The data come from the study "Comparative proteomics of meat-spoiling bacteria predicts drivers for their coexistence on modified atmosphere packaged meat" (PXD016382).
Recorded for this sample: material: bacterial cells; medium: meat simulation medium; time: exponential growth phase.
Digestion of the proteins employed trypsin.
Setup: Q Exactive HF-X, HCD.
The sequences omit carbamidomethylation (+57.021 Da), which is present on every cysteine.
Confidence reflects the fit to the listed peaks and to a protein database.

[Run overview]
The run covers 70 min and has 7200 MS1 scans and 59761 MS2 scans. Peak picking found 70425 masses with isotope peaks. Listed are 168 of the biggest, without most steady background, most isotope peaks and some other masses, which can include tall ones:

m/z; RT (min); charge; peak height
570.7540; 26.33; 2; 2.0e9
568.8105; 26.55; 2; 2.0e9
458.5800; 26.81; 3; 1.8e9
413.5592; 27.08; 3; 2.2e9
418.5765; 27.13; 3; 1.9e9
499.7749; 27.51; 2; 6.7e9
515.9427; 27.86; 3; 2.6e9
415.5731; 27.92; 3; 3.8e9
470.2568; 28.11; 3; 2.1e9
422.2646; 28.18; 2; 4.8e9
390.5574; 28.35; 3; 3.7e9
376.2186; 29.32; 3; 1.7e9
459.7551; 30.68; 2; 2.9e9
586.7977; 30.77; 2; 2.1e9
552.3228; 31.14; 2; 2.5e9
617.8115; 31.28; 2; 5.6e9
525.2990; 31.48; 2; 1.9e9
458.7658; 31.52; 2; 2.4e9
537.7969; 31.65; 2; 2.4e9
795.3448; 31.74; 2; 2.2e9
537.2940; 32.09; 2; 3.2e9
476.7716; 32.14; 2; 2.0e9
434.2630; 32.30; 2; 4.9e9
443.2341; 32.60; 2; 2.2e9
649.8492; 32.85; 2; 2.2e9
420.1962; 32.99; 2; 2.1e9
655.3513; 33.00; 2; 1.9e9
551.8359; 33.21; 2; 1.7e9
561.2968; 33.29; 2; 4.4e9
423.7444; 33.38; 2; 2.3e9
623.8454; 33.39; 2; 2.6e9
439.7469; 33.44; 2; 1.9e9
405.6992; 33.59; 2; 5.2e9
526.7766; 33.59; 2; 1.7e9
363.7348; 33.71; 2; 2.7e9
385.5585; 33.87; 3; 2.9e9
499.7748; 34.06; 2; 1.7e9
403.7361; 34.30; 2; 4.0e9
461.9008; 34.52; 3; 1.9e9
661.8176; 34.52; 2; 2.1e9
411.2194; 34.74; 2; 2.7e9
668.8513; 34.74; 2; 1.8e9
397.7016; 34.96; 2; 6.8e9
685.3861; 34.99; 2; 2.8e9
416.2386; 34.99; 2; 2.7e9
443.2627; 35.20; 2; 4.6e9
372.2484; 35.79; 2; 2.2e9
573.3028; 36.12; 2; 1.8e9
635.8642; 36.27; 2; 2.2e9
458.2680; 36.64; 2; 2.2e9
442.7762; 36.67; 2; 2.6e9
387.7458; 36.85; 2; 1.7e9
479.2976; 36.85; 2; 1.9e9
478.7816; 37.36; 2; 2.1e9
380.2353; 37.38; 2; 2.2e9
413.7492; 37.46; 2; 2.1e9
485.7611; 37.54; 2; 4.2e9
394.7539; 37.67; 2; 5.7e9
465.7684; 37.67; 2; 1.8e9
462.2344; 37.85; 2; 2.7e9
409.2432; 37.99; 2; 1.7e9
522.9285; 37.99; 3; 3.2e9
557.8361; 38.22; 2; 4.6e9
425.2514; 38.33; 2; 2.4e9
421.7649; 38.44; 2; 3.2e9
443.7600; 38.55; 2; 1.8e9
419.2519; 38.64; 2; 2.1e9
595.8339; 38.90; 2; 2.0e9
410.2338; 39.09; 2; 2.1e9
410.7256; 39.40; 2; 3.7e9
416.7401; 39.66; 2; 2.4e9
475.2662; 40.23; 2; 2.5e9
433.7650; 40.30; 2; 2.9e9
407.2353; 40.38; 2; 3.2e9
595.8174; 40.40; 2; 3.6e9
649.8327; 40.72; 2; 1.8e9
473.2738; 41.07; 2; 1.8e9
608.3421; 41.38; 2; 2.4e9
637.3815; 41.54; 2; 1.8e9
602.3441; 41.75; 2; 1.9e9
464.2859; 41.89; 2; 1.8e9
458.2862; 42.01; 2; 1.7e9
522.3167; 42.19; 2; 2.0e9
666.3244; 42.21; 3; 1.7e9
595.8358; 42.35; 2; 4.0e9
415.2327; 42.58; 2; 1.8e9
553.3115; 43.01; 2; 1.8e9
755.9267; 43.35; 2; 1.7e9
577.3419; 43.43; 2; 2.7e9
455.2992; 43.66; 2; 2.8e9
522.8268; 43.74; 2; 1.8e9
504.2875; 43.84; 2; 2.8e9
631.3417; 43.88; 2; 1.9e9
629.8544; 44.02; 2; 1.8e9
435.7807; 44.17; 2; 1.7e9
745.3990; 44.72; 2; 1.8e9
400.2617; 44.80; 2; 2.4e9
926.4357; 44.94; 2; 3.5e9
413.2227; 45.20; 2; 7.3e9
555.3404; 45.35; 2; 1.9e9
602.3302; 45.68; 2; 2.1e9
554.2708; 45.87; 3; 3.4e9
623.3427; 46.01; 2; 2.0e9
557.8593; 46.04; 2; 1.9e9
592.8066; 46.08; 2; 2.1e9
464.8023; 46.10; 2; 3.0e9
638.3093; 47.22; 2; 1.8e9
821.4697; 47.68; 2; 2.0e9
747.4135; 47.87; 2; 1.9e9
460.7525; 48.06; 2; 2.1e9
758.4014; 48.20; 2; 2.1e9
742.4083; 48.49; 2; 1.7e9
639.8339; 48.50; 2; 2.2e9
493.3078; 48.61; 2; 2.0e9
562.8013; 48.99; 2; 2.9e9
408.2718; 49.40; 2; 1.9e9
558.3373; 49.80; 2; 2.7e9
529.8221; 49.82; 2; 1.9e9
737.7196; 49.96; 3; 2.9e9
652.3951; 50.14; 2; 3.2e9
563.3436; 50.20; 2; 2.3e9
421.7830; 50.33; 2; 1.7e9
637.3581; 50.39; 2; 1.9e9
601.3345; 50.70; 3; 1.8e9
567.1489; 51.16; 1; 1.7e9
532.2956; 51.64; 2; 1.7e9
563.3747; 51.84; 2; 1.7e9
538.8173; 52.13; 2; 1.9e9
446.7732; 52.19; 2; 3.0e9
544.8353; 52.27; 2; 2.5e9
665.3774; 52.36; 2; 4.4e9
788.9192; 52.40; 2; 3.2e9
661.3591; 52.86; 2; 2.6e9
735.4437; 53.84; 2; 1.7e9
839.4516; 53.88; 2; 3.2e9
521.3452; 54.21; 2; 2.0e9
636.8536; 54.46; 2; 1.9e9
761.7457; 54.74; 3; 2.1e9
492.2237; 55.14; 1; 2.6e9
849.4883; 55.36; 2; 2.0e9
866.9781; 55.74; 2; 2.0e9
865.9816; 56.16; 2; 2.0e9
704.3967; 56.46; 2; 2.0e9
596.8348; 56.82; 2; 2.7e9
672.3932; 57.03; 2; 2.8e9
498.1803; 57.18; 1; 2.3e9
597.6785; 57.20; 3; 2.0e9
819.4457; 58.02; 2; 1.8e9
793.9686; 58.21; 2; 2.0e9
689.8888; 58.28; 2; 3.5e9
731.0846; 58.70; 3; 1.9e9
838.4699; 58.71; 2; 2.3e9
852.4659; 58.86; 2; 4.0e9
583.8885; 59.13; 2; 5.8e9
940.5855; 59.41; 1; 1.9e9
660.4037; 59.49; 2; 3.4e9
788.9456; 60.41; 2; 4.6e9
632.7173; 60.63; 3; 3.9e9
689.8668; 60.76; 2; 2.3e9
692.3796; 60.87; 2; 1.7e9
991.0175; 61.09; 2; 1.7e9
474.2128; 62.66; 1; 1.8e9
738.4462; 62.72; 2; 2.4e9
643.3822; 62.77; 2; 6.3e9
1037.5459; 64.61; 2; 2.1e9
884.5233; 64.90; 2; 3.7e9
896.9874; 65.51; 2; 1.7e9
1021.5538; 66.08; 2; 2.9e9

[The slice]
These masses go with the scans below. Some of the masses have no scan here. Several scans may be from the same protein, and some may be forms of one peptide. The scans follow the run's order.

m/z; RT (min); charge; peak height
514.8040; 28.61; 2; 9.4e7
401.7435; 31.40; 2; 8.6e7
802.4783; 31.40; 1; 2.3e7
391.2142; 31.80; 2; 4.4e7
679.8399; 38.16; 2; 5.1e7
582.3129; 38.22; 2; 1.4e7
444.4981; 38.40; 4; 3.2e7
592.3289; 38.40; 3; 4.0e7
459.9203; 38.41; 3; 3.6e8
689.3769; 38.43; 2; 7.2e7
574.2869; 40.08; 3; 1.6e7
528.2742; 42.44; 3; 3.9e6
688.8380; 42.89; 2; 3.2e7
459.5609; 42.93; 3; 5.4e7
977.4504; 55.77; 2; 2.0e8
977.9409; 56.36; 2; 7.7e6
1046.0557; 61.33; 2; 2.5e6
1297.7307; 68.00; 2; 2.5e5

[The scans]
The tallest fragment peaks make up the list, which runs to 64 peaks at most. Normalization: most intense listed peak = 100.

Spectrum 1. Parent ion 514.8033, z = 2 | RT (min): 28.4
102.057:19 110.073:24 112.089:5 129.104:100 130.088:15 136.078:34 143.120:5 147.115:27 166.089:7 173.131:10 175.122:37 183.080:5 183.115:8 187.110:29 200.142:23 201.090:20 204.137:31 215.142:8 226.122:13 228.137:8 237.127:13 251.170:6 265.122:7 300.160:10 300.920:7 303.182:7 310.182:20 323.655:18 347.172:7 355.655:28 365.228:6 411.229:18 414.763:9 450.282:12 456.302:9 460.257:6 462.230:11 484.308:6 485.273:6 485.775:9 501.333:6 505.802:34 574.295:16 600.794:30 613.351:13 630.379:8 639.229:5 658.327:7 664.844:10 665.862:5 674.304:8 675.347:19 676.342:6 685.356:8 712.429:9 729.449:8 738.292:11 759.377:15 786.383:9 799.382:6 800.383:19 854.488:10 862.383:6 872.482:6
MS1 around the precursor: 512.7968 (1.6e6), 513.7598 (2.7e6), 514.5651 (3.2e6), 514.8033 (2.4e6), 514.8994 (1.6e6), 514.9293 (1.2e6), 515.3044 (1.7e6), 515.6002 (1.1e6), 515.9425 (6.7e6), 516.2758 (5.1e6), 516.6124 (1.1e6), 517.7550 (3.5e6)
Labelled peaks:
- y1+, 175.122
- p-H2O++, 505.802
- b2+, 201.090
- a1+, 102.057
- y5-NH3+, 613.351
- y8++, 450.282
- b3+, 300.160
- b8+, 854.488
- y7++, 414.763
- y5+, 630.379
- y6+, 729.449
- y6++, 365.228
- y4-NH3+, 484.308
- y4++, 251.170
- y4+, 501.333
- Imm-R-NH3, 112.089
- b2-H2O+, 183.080
Best candidate: EAVVEAVRR, almost certain
From: 6-phosphogluconate dehydrogenase, decarboxylating (gndA, A0A1D2LDY5)

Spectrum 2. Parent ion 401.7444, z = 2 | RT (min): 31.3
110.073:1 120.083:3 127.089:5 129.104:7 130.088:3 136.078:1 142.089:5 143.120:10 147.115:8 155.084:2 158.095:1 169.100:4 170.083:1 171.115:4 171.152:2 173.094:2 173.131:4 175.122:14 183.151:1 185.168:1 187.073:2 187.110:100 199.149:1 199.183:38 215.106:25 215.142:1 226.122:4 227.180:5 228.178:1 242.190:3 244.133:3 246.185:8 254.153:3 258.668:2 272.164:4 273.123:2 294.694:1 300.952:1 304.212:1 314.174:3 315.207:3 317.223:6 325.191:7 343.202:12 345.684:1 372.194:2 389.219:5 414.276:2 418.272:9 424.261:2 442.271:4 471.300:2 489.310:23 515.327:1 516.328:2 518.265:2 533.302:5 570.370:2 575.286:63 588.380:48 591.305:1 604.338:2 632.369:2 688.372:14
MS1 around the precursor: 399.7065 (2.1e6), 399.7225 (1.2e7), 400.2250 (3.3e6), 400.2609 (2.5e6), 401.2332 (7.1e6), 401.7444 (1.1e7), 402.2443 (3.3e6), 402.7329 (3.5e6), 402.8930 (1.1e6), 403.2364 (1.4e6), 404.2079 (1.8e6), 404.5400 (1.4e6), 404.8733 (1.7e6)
Labelled peaks:
- a2+, 187.110
- y6+, 588.380
- b2+, 215.106
- y5+, 489.310
- int. VATA, 343.202
- int. VA-CO, 143.120
- y4+, 418.272
- y2+, 246.185
- y1+, 147.115
- y1-H2O+, 129.104
- y3+, 317.223
- int. ATA-H2O, 226.122
- int. VA, 171.115
- int. VAT, 272.164
- int. ATA, 244.133
- int. VAT-H2O, 254.153
- y1-NH3+, 130.088
- b3+, 314.174
- int. AT-H2O, 155.084
- int. AT, 173.094
- y6-H2O+, 570.370
- y5-H2O+, 471.300
- int. VV-CO, 171.152
- y6++, 294.694
- int. VV, 199.149
Best candidate: DVVATAVK, almost certain
From: 6-phosphogluconate dehydrogenase, decarboxylating (gndA, A0A1D2LDY5)

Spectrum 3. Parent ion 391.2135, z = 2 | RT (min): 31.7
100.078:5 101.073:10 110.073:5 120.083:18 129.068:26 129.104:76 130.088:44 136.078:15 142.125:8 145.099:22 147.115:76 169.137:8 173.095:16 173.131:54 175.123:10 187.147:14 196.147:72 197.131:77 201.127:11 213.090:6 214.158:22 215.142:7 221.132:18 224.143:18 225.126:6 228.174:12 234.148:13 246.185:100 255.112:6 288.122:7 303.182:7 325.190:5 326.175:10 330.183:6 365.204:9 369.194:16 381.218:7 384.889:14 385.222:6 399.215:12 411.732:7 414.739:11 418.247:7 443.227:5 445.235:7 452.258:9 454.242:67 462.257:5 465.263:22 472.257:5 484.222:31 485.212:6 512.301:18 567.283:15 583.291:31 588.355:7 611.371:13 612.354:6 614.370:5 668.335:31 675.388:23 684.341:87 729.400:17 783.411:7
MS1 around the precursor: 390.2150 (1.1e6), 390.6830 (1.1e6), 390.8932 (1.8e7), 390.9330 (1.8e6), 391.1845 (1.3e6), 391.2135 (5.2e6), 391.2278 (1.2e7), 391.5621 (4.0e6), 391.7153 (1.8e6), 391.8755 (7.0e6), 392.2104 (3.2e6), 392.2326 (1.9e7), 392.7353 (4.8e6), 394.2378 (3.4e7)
Labelled peaks:
- b2-H2O+, 197.131
- y1+, 147.115
- y1-H2O+, 129.104
- y1-NH3+, 130.088
- y6+, 668.335
- Imm-F, 120.083
- y5+, 567.283
- a2+, 187.147
- y2+, 234.148
- y4+, 452.258
- int. TDA, 288.122
- b2+, 215.142
- y3+, 381.218
Best candidate: ITDAFSK, almost certain
From: 6-phosphogluconate dehydrogenase, decarboxylating (gndA, A0A1D2LDY5)

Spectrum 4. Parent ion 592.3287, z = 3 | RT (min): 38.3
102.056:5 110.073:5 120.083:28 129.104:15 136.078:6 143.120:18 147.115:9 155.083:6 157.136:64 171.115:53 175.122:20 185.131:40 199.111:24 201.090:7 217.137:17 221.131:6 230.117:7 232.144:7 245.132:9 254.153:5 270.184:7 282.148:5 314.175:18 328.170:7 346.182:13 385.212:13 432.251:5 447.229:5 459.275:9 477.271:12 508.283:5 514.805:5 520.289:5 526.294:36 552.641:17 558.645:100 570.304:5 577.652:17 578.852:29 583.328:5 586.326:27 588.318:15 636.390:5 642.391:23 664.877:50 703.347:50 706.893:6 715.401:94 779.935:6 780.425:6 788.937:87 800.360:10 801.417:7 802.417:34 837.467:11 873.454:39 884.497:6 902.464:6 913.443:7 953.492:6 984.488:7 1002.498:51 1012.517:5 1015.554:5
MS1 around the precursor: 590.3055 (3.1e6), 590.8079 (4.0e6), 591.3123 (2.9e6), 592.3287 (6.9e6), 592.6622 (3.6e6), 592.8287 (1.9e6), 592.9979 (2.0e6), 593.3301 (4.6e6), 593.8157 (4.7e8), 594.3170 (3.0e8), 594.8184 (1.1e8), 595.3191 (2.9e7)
Labelled peaks:
- y15+++, 558.645
- y13++, 715.401
- y14++, 788.937
- a2+, 171.115
- y12++, 664.877
- y14+++, 526.294
- y10++, 578.852
- Imm-F, 120.083
- p-H2O+++, 586.326
- b2+, 199.111
- y1+, 175.122
- b3+, 346.182
- y13+++, 477.271
- y15++, 837.467
- b3-H2O+, 328.170
- int. AVV, 270.184
- y13-NH3++, 706.893
- y14-H2O++, 779.935
- y14-NH3++, 780.425
- y9++, 514.805
- b4+, 447.229
- Imm-E, 102.056
Best candidate: TPFTGDKEAVVEAVRR, highly likely
From: 6-phosphogluconate dehydrogenase, decarboxylating (gndA, A0A1D2LDY5)

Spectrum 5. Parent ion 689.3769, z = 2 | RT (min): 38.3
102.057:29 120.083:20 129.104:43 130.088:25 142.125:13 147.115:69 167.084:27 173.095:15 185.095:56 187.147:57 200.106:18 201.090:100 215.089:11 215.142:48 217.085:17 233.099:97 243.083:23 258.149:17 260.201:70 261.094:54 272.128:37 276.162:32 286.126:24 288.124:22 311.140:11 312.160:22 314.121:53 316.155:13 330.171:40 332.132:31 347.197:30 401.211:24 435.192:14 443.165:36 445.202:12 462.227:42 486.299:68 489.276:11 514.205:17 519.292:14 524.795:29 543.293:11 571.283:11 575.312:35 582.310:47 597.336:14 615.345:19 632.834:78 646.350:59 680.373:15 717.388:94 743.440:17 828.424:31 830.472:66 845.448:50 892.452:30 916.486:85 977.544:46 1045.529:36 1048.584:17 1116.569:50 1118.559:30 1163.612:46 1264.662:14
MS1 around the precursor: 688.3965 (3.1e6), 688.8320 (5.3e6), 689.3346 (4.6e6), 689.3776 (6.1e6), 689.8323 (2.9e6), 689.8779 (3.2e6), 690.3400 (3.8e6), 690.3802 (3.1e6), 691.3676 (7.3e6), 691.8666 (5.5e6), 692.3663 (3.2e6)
Against scan 3, this peptide measures about 596.33 Da heavier. Recurring here: scan 3's b2+ and y1+. Shifted by that mass: that scan's y2+ to 830.472 (y7+ here), y3+ to 977.544 (y8+ here), y4+ to 1048.584 (y9+ here), y5+ to 1163.612 (y10+ here), y6+ to 1264.662 (y11+ here).
Labelled peaks:
- y11++, 632.834
- y2+, 260.201
- y1+, 147.115
- y4+, 486.299
- y7+, 830.472
- a2+, 187.147
- b2+, 215.142
- y10++, 582.310
- y8+, 977.544
- y10+, 1163.612
- y1-H2O+, 129.104
- b3+, 330.171
- b10+, 1118.559
- b8+, 892.452
- y9++, 524.795
- Imm-E, 102.057
- y1-NH3+, 130.088
- b4+, 401.211
- int. TDA, 288.124
- b3-H2O+, 312.160
- Imm-F, 120.083
- y5+, 615.345
- y6+, 743.440
- y9+, 1048.584
- p-H2O++, 680.373
- y11+, 1264.662
- y5-H2O+, 597.336
- int. TDAF, 435.192
- y8++, 489.276
Best candidate: ITDAFSKEPELK, almost certain
From: 6-phosphogluconate dehydrogenase, decarboxylating (gndA, A0A1D2LDY5)
Likely also present: EMAEAQAALDAEK (2+), giving b2+ 261.094, y2+ 276.162, b3+ 332.132, y3+ 347.197, y4+ 462.227, y5+ 575.312, y6+ 646.350, y7+ 717.388, y8+ 845.448, y9+ 916.486, y10+ 1045.529, y11+ 1116.569

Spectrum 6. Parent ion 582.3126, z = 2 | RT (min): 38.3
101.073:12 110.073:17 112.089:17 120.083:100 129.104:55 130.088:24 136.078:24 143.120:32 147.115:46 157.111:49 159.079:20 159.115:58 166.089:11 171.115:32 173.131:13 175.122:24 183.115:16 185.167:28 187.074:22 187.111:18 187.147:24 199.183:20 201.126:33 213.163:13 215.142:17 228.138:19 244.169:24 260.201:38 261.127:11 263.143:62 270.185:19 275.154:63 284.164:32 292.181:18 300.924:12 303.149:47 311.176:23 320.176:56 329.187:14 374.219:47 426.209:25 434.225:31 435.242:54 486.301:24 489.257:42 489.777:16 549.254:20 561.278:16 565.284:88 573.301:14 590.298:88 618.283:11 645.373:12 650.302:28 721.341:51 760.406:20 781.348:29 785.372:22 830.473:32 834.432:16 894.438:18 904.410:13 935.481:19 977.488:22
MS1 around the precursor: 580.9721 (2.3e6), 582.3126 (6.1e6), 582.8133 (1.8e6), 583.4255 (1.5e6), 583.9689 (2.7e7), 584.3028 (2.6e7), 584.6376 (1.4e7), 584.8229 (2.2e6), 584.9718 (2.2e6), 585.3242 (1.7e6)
Relative to scan 5, this peptide measures about 214.13 Da lighter. Shared peaks include that scan's y1+, y2+, y4+ and y7+. Moved by the same mass: that scan's b10+ to 904.410 (b8+ here).
Labelled peaks:
- Imm-F, 120.083
- y1-H2O+, 129.104
- y1+, 147.115
- y2+, 260.201
- y7+, 830.473
- y4+, 486.301
- y1-NH3+, 130.088
- b2+, 187.074
- a2+, 159.079
- p-H2O++, 573.301
- b8+, 904.410
Best candidate: DAFSKEPELK, more likely than not
From: 6-phosphogluconate dehydrogenase, decarboxylating (gndA, A0A1D2LDY5), if the peptide is right

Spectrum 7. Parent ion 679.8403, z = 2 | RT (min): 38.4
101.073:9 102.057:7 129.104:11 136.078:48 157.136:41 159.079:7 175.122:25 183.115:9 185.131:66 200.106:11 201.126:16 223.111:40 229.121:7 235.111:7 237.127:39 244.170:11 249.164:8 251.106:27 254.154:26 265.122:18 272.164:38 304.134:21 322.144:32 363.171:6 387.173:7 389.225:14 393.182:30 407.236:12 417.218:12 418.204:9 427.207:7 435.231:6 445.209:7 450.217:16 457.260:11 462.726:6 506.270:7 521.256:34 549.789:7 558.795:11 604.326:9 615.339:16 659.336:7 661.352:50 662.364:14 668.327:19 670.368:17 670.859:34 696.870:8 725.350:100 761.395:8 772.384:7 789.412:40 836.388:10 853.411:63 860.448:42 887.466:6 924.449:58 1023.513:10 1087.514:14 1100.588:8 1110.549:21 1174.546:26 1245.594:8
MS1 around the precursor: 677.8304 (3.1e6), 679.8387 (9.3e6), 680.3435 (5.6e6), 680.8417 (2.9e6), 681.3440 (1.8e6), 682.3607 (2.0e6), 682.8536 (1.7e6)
Labelled peaks:
- y6+, 725.350
- b2+, 185.131
- y7+, 853.411
- y8+, 924.449
- y6-CH4SO+, 661.352
- Imm-Y, 136.078
- y8-CH4SO+, 860.448
- a2+, 157.136
- y7-CH4SO+, 789.412
- int. SY-CO, 223.111
- b3+, 272.164
- y4+, 521.256
- int. ASY, 322.144
- int. ASYA, 393.182
- int. SY, 251.106
- y10+, 1174.546
- b3-H2O+, 254.154
- y1+, 175.122
- y10-CH4SO+, 1110.549
- int. ASY-H2O, 304.134
- y5+, 668.327
- y3+, 450.217
- y9+, 1087.514
- b4-H2O+, 417.218
- a4+, 407.236
- y4-CH4SO+, 457.260
- int. AQ, 200.106
- a3+, 244.170
- y7-NH3+, 836.388
- y9-CH4SO+, 1023.513
- y5-CH4SO+, 604.326
- Imm-Q, 101.073
- y11+, 1245.594
- y7++, 427.207
- b5+, 506.270
- int. AS, 159.079
- int. YA, 235.111
- int. YAQ, 363.171
- b4+, 435.231
- y8++, 462.726
Best candidate: IASYAQGFAQM[Oxidation]R, almost certain
From: 6-phosphogluconate dehydrogenase, decarboxylating (gndA, A0A1D2LDY5)

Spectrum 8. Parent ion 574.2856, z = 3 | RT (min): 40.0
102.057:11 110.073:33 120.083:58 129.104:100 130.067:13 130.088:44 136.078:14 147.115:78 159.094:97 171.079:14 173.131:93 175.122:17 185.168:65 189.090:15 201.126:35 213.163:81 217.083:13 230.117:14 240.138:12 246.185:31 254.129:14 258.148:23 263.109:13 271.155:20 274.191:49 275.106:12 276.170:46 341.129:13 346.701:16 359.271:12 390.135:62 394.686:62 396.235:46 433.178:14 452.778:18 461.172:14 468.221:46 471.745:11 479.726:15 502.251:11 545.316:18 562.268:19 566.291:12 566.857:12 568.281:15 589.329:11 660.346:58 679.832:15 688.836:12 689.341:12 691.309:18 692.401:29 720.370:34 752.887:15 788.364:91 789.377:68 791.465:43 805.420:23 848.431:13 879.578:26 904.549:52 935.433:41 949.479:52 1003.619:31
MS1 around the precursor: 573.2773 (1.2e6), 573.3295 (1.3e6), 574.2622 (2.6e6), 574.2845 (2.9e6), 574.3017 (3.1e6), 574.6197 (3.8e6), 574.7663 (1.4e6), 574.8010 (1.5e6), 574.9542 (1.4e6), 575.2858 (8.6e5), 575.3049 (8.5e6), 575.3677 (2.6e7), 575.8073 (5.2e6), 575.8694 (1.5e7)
Labelled peaks:
- y1-H2O+, 129.104
- Imm-W, 159.094
- y1+, 147.115
- Imm-F, 120.083
- y1-NH3+, 130.088
- Imm-H, 110.073
- y6+, 805.420
- y2-H2O+, 258.148
- y11-H2O++, 679.832
- y12++, 752.887
- p-H2O+++, 568.281
- a2+, 189.090
- b2+, 217.083
- y2-NH3++, 130.067
- y11++ isotope, 689.341
- y11++, 688.836
- Imm-E, 102.057
- y7++, 471.745
Best candidate: TDKEGTFHTEWLEK, highly likely
From: 6-phosphogluconate dehydrogenase, decarboxylating (gndA, A0A1D2LDY5)
Likely also present: IVFPEGNDTR (2+), giving y1+ 175.122, b2+ 213.163, y2+ 276.170, y5+ 562.268, y6+ 691.309, y7+ 788.364, y8+ 935.433

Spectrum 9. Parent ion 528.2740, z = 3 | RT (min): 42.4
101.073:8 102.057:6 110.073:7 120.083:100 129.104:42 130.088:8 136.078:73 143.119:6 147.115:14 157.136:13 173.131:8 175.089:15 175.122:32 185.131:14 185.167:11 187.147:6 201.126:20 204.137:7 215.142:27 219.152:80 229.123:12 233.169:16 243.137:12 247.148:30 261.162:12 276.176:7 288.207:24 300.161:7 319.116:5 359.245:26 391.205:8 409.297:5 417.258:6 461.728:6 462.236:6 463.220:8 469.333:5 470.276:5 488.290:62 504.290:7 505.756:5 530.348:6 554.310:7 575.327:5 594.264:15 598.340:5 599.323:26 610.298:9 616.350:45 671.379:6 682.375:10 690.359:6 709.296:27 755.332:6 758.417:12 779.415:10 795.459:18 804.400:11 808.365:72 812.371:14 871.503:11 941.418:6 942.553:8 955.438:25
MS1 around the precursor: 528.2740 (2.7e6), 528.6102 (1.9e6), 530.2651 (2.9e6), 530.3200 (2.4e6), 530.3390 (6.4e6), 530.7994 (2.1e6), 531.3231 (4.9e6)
Labelled peaks:
- Imm-F, 120.083
- Imm-Y, 136.078
- y4+, 488.290
- y5+, 616.350
- y1+, 175.122
- y5-NH3+, 599.323
- y3+, 359.245
- y2+, 288.207
- b7+, 804.400
- y6+, 779.415
- Imm-Q, 101.073
- b3+, 391.205
- b2+, 276.176
- int. DIA, 300.161
- b4+, 504.290
- b6+, 690.359
- Imm-E, 102.057
- y4-H2O+, 470.276
- b5+, 575.327
- y5-H2O+, 598.340
Best candidate: FKDIADNYQEALR, almost certain
From: 6-phosphogluconate dehydrogenase, decarboxylating (gndA, A0A1D2LDY5)

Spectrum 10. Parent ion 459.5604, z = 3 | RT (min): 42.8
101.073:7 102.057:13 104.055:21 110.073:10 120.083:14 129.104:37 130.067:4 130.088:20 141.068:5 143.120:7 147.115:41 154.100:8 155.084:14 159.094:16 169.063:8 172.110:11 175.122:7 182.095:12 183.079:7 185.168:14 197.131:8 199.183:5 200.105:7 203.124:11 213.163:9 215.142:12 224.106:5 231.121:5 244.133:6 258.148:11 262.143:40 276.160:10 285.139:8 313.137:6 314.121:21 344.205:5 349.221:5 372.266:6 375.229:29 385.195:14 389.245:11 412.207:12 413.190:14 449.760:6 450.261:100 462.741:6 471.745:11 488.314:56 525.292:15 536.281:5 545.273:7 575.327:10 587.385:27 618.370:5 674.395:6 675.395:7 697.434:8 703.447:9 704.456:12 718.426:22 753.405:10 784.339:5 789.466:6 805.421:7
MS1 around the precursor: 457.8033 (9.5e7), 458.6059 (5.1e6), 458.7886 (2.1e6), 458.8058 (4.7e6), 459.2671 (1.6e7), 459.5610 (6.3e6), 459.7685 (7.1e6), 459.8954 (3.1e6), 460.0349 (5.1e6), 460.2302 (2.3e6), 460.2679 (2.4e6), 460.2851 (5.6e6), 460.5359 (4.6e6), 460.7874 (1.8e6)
Against scan 8, this peptide measures about 344.18 Da lighter. Shared peaks include scan 8's y1+, y6+ and y7++.
Labelled peaks:
- y1+, 147.115
- y1-H2O+, 129.104
- y1-NH3+, 130.088
- Imm-W, 159.094
- Imm-F, 120.083
- a1+, 102.057
- y2-H2O+, 258.148
- y3+, 389.245
- y7++, 471.745
- y2+, 276.160
- Imm-H, 110.073
- y4+, 575.327
- b2-H2O+, 169.063
- y6+, 805.421
- y7-H2O++, 462.741
- b7-H2O+, 784.339
Best candidate: EGTFHTEWLEK, almost certain
From: 6-phosphogluconate dehydrogenase, decarboxylating (gndA, A0A1D2LDY5)
Likely also present: QAMVLLDK (2+), giving b2+ 200.105, y2+ 262.143, y3+ 375.229, y4+ 488.314, y5+ 587.385, y6+ 718.426, y7+ 789.466

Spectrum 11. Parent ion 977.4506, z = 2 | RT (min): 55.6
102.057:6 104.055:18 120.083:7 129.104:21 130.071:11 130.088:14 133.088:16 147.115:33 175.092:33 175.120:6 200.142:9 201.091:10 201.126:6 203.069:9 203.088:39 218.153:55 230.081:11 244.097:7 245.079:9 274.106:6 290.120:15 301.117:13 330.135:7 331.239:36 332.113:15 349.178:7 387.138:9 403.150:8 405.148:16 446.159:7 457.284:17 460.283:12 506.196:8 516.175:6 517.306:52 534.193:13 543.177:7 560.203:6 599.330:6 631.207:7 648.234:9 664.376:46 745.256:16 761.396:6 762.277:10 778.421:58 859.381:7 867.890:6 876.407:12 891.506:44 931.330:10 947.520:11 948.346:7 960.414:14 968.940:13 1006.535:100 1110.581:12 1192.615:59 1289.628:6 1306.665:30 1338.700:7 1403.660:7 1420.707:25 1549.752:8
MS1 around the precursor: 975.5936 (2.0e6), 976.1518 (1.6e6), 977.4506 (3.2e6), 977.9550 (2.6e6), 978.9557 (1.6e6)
Labelled peaks:
- y9+, 1006.535
- y10+, 1192.615
- y7+, 778.421
- y2+, 218.153
- y5+, 517.306
- y6+, 664.376
- y8+, 891.506
- b2+, 203.088
- y3+, 331.239
- a2+, 175.092
- y1+, 147.115
- y11+, 1306.665
- y12+, 1420.707
- y1-H2O+, 129.104
- Imm-M, 104.055
- b4+, 405.148
- b7-NH3+, 745.256
- int. SDE, 332.113
- b3+, 290.120
- y1-NH3+, 130.088
- p-NH3++, 968.940
- b5+, 534.193
- y15++, 876.407
- y4+, 460.283
- b8-NH3+, 931.330
- b7+, 762.277
- b6+, 648.234
- int. SD, 203.069
- int. DE, 245.079
- b4-H2O+, 387.138
- y2-H2O+, 200.142
- y13+, 1549.752
- int. ASDE, 403.150
- a5+, 506.196
- b6-NH3+, 631.207
- int. SDEN, 446.159
- int. EN, 244.097
- Imm-F, 120.083
- y11-NH3+, 1289.628
- y2-NH3+, 201.126
- y7-NH3+, 761.396
- y15-NH3++, 867.890
- int. ASD, 274.106
- Imm-E, 102.057
Best candidate: MASDENNWDLNFGEIAK, almost certain
From: 6-phosphogluconate dehydrogenase, decarboxylating (gndA, A0A1D2LDY5)
Likely also present: AEEASEDLYASIDLVSDK (2+), giving b2+ 201.091, b3+ 330.135, y3+ 349.178, y9+ 947.520, y10+ 1110.581, y12+ 1338.700

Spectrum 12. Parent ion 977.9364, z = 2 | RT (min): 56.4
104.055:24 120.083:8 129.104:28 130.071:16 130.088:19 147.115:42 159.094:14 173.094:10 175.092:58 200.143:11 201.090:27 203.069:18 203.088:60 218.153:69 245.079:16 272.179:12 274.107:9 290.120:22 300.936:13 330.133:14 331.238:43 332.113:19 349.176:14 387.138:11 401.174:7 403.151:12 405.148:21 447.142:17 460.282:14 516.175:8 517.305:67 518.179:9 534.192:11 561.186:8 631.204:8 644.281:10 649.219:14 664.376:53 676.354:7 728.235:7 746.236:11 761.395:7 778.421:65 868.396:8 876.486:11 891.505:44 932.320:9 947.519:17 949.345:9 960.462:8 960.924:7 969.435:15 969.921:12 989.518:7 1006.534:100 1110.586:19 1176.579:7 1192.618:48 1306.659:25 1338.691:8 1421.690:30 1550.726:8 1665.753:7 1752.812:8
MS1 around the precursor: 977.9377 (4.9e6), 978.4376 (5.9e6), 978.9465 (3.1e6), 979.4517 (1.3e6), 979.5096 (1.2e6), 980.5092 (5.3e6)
Relative to scan 11, the neutral mass is about 0.97 Da heavier. Shared peaks include that scan's y4+, y5+, y6+, y7+, y8+, y9+, y10+ and y11+. Moved by the same mass: that scan's b6+ to 649.219, y12+ to 1421.690, y13+ to 1550.726.
Labelled peaks:
- y9+, 1006.534
- y2+, 218.153
- y5+, 517.305
- y7+, 778.421
- b2+, 203.088
- a2+, 175.092
- y6+, 664.376
- y10+, 1192.618
- y8+, 891.505
- y3+, 331.238
- y1+, 147.115
- y12+, 1421.690
- y1-H2O+, 129.104
- y11+, 1306.659
- Imm-M, 104.055
- b3+, 290.120
- b4+, 405.148
- y1-NH3+, 130.088
- int. SDE, 332.113
- int. SD, 203.069
- int. SDEN[Deamidated], 447.142
- int. DE, 245.079
- p-NH3++, 969.435
- y4+, 460.282
- Imm-W, 159.094
- b6+, 649.219
- int. ASDE, 403.151
- b5+, 534.192
- b4-H2O+, 387.138
- y2-H2O+, 200.143
- b7-NH3+, 746.236
- b8-NH3+, 932.320
- int. ASD, 274.107
- b8+, 949.345
- y13+, 1550.726
- b6-H2O+, 631.204
- Imm-F, 120.083
- y14+, 1665.753
- y7-NH3+, 761.395
Best candidate: MASDEN[Deamidated]NWDLNFGEIAK, almost certain
From: 6-phosphogluconate dehydrogenase, decarboxylating (gndA, A0A1D2LDY5)

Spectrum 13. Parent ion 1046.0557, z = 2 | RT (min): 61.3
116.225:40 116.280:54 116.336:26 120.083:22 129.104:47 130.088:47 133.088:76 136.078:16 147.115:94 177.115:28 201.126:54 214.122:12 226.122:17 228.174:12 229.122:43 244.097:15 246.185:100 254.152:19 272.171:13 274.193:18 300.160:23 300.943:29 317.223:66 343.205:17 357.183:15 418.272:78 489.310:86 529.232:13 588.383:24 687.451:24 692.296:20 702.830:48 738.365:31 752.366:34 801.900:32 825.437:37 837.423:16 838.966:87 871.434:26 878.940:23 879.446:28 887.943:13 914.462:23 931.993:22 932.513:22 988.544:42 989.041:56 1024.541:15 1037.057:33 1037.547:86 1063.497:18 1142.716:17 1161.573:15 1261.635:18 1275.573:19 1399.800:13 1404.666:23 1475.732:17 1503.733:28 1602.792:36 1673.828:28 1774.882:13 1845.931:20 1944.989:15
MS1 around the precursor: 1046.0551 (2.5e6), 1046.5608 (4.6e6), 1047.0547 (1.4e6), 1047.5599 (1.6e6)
Compared with scan 2, the neutral mass is about 1288.62 Da heavier. Recurring here: that scan's y1+, y2+, y3+, y4+, y5+ and y6+. Shifted by that mass: scan 2's b2+ to 1503.733 (b13+ here), b3+ to 1602.792 (b14+ here).
Labelled peaks:
- y2+, 246.185
- y1+, 147.115
- y15++, 838.966
- y5+, 489.310
- p-NH3++, 1037.547
- y4+, 418.272
- y3+, 317.223
- y18++ isotope, 989.041
- a2+, 201.126
- b12++, 702.830
- y1-NH3+, 130.088
- y1-H2O+, 129.104
- b2+, 229.122
- y18++, 988.544
- b14+, 1602.792
- b13++, 752.366
- p-H2O++, 1037.057
- b14++, 801.900
- b15+, 1673.828
- b13+, 1503.733
- b16-NH3++, 879.446
- y6+, 588.383
- y7+, 687.451
- b12+, 1404.666
- b3+, 300.160
- b17-H2O++, 914.462
- b16-H2O++, 878.940
- y17++, 931.993
- b6+, 692.296
- b17+, 1845.931
- y11+, 1142.716
- int. VATA, 343.205
- a13+, 1475.732
- b15++, 837.423
- Imm-Y, 136.078
- b18+, 1944.989
- b5+, 529.232
- b16+, 1774.882
- b16++, 887.943
- y13+, 1399.800
- y2-H2O+, 228.174
Best candidate: DIADNYQEALRDVVATAVK, almost certain
From: 6-phosphogluconate dehydrogenase, decarboxylating (gndA, A0A1D2LDY5)

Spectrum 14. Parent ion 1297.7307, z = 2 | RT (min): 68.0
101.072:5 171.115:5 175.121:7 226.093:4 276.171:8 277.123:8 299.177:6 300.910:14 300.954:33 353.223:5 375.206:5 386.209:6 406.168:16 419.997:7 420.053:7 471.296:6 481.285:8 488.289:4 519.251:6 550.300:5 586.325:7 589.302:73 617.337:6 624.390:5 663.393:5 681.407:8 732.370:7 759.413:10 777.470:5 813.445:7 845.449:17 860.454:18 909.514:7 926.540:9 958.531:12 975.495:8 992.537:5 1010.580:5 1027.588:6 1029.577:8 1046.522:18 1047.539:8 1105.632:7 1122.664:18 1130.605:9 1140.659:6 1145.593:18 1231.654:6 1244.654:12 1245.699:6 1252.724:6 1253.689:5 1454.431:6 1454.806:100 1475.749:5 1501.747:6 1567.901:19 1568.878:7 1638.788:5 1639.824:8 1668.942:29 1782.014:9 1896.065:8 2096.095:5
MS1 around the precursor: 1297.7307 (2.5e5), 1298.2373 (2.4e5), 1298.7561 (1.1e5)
Labelled peaks:
- y14+, 1454.806
- y5+, 589.302
- y16+, 1668.942
- y15+, 1567.901
- b11-H2O+, 1122.664
- y11+, 1145.593
- y10+, 1046.522
- y8+, 860.454
- y12+, 1244.654
- y7+, 759.413
- b9+, 926.540
- y17+, 1782.014
- y9+, 975.495
- y18+, 1896.065
- b5-H2O+, 481.285
- y2+, 276.171
- b7-H2O+, 681.407
- b6+, 586.325
- y1+, 175.121
- b8+, 813.445
- b9-NH3+, 909.514
- b11+, 1140.659
- b3+, 299.177
- b4+, 386.209
- b10+, 1027.588
- b10-NH3+, 1010.580
- b2+, 171.115
- Imm-Q, 101.072
Best candidate: GLQSLSLNLTLPIVVADTGIPSETR, highly likely
From: Mevalonate kinase (mvk, A0A1D2LEX1)

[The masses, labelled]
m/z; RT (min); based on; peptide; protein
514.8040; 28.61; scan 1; EAVVEAVRR; gndA
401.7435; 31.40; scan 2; DVVATAVK; gndA
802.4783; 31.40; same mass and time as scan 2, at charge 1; DVVATAVK; gndA
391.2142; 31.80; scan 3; ITDAFSK; gndA
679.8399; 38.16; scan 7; IASYAQGFAQM[Oxidation]R; gndA
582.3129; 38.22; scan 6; DAFSKEPELK (uncertain); gndA, if the peptide is right
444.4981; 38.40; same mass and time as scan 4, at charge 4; TPFTGDKEAVVEAVRR; gndA
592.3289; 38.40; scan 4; TPFTGDKEAVVEAVRR; gndA
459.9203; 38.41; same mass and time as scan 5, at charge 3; ITDAFSKEPELK; gndA
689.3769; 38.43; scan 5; ITDAFSKEPELK; gndA
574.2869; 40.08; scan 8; TDKEGTFHTEWLEK; gndA
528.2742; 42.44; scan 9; FKDIADNYQEALR; gndA
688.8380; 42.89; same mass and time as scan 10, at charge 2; EGTFHTEWLEK; gndA
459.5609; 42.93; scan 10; EGTFHTEWLEK; gndA
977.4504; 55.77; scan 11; MASDENNWDLNFGEIAK; gndA
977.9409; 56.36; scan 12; MASDEN[Deamidated]NWDLNFGEIAK; gndA
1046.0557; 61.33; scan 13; DIADNYQEALRDVVATAVK; gndA
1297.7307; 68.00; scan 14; GLQSLSLNLTLPIVVADTGIPSETR; mvk

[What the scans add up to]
- Scans 1, 2, 3, 4, 5, 7, 8, 9, 10, 11, 12 and 13: 11 peptides of 6-phosphogluconate dehydrogenase, decarboxylating (gndA, A0A1D2LDY5). These scans cover residues 310-325, 332-360, 376-387, 395-415 and 458-471 of its 471 residues. Scan 6 may belong here too.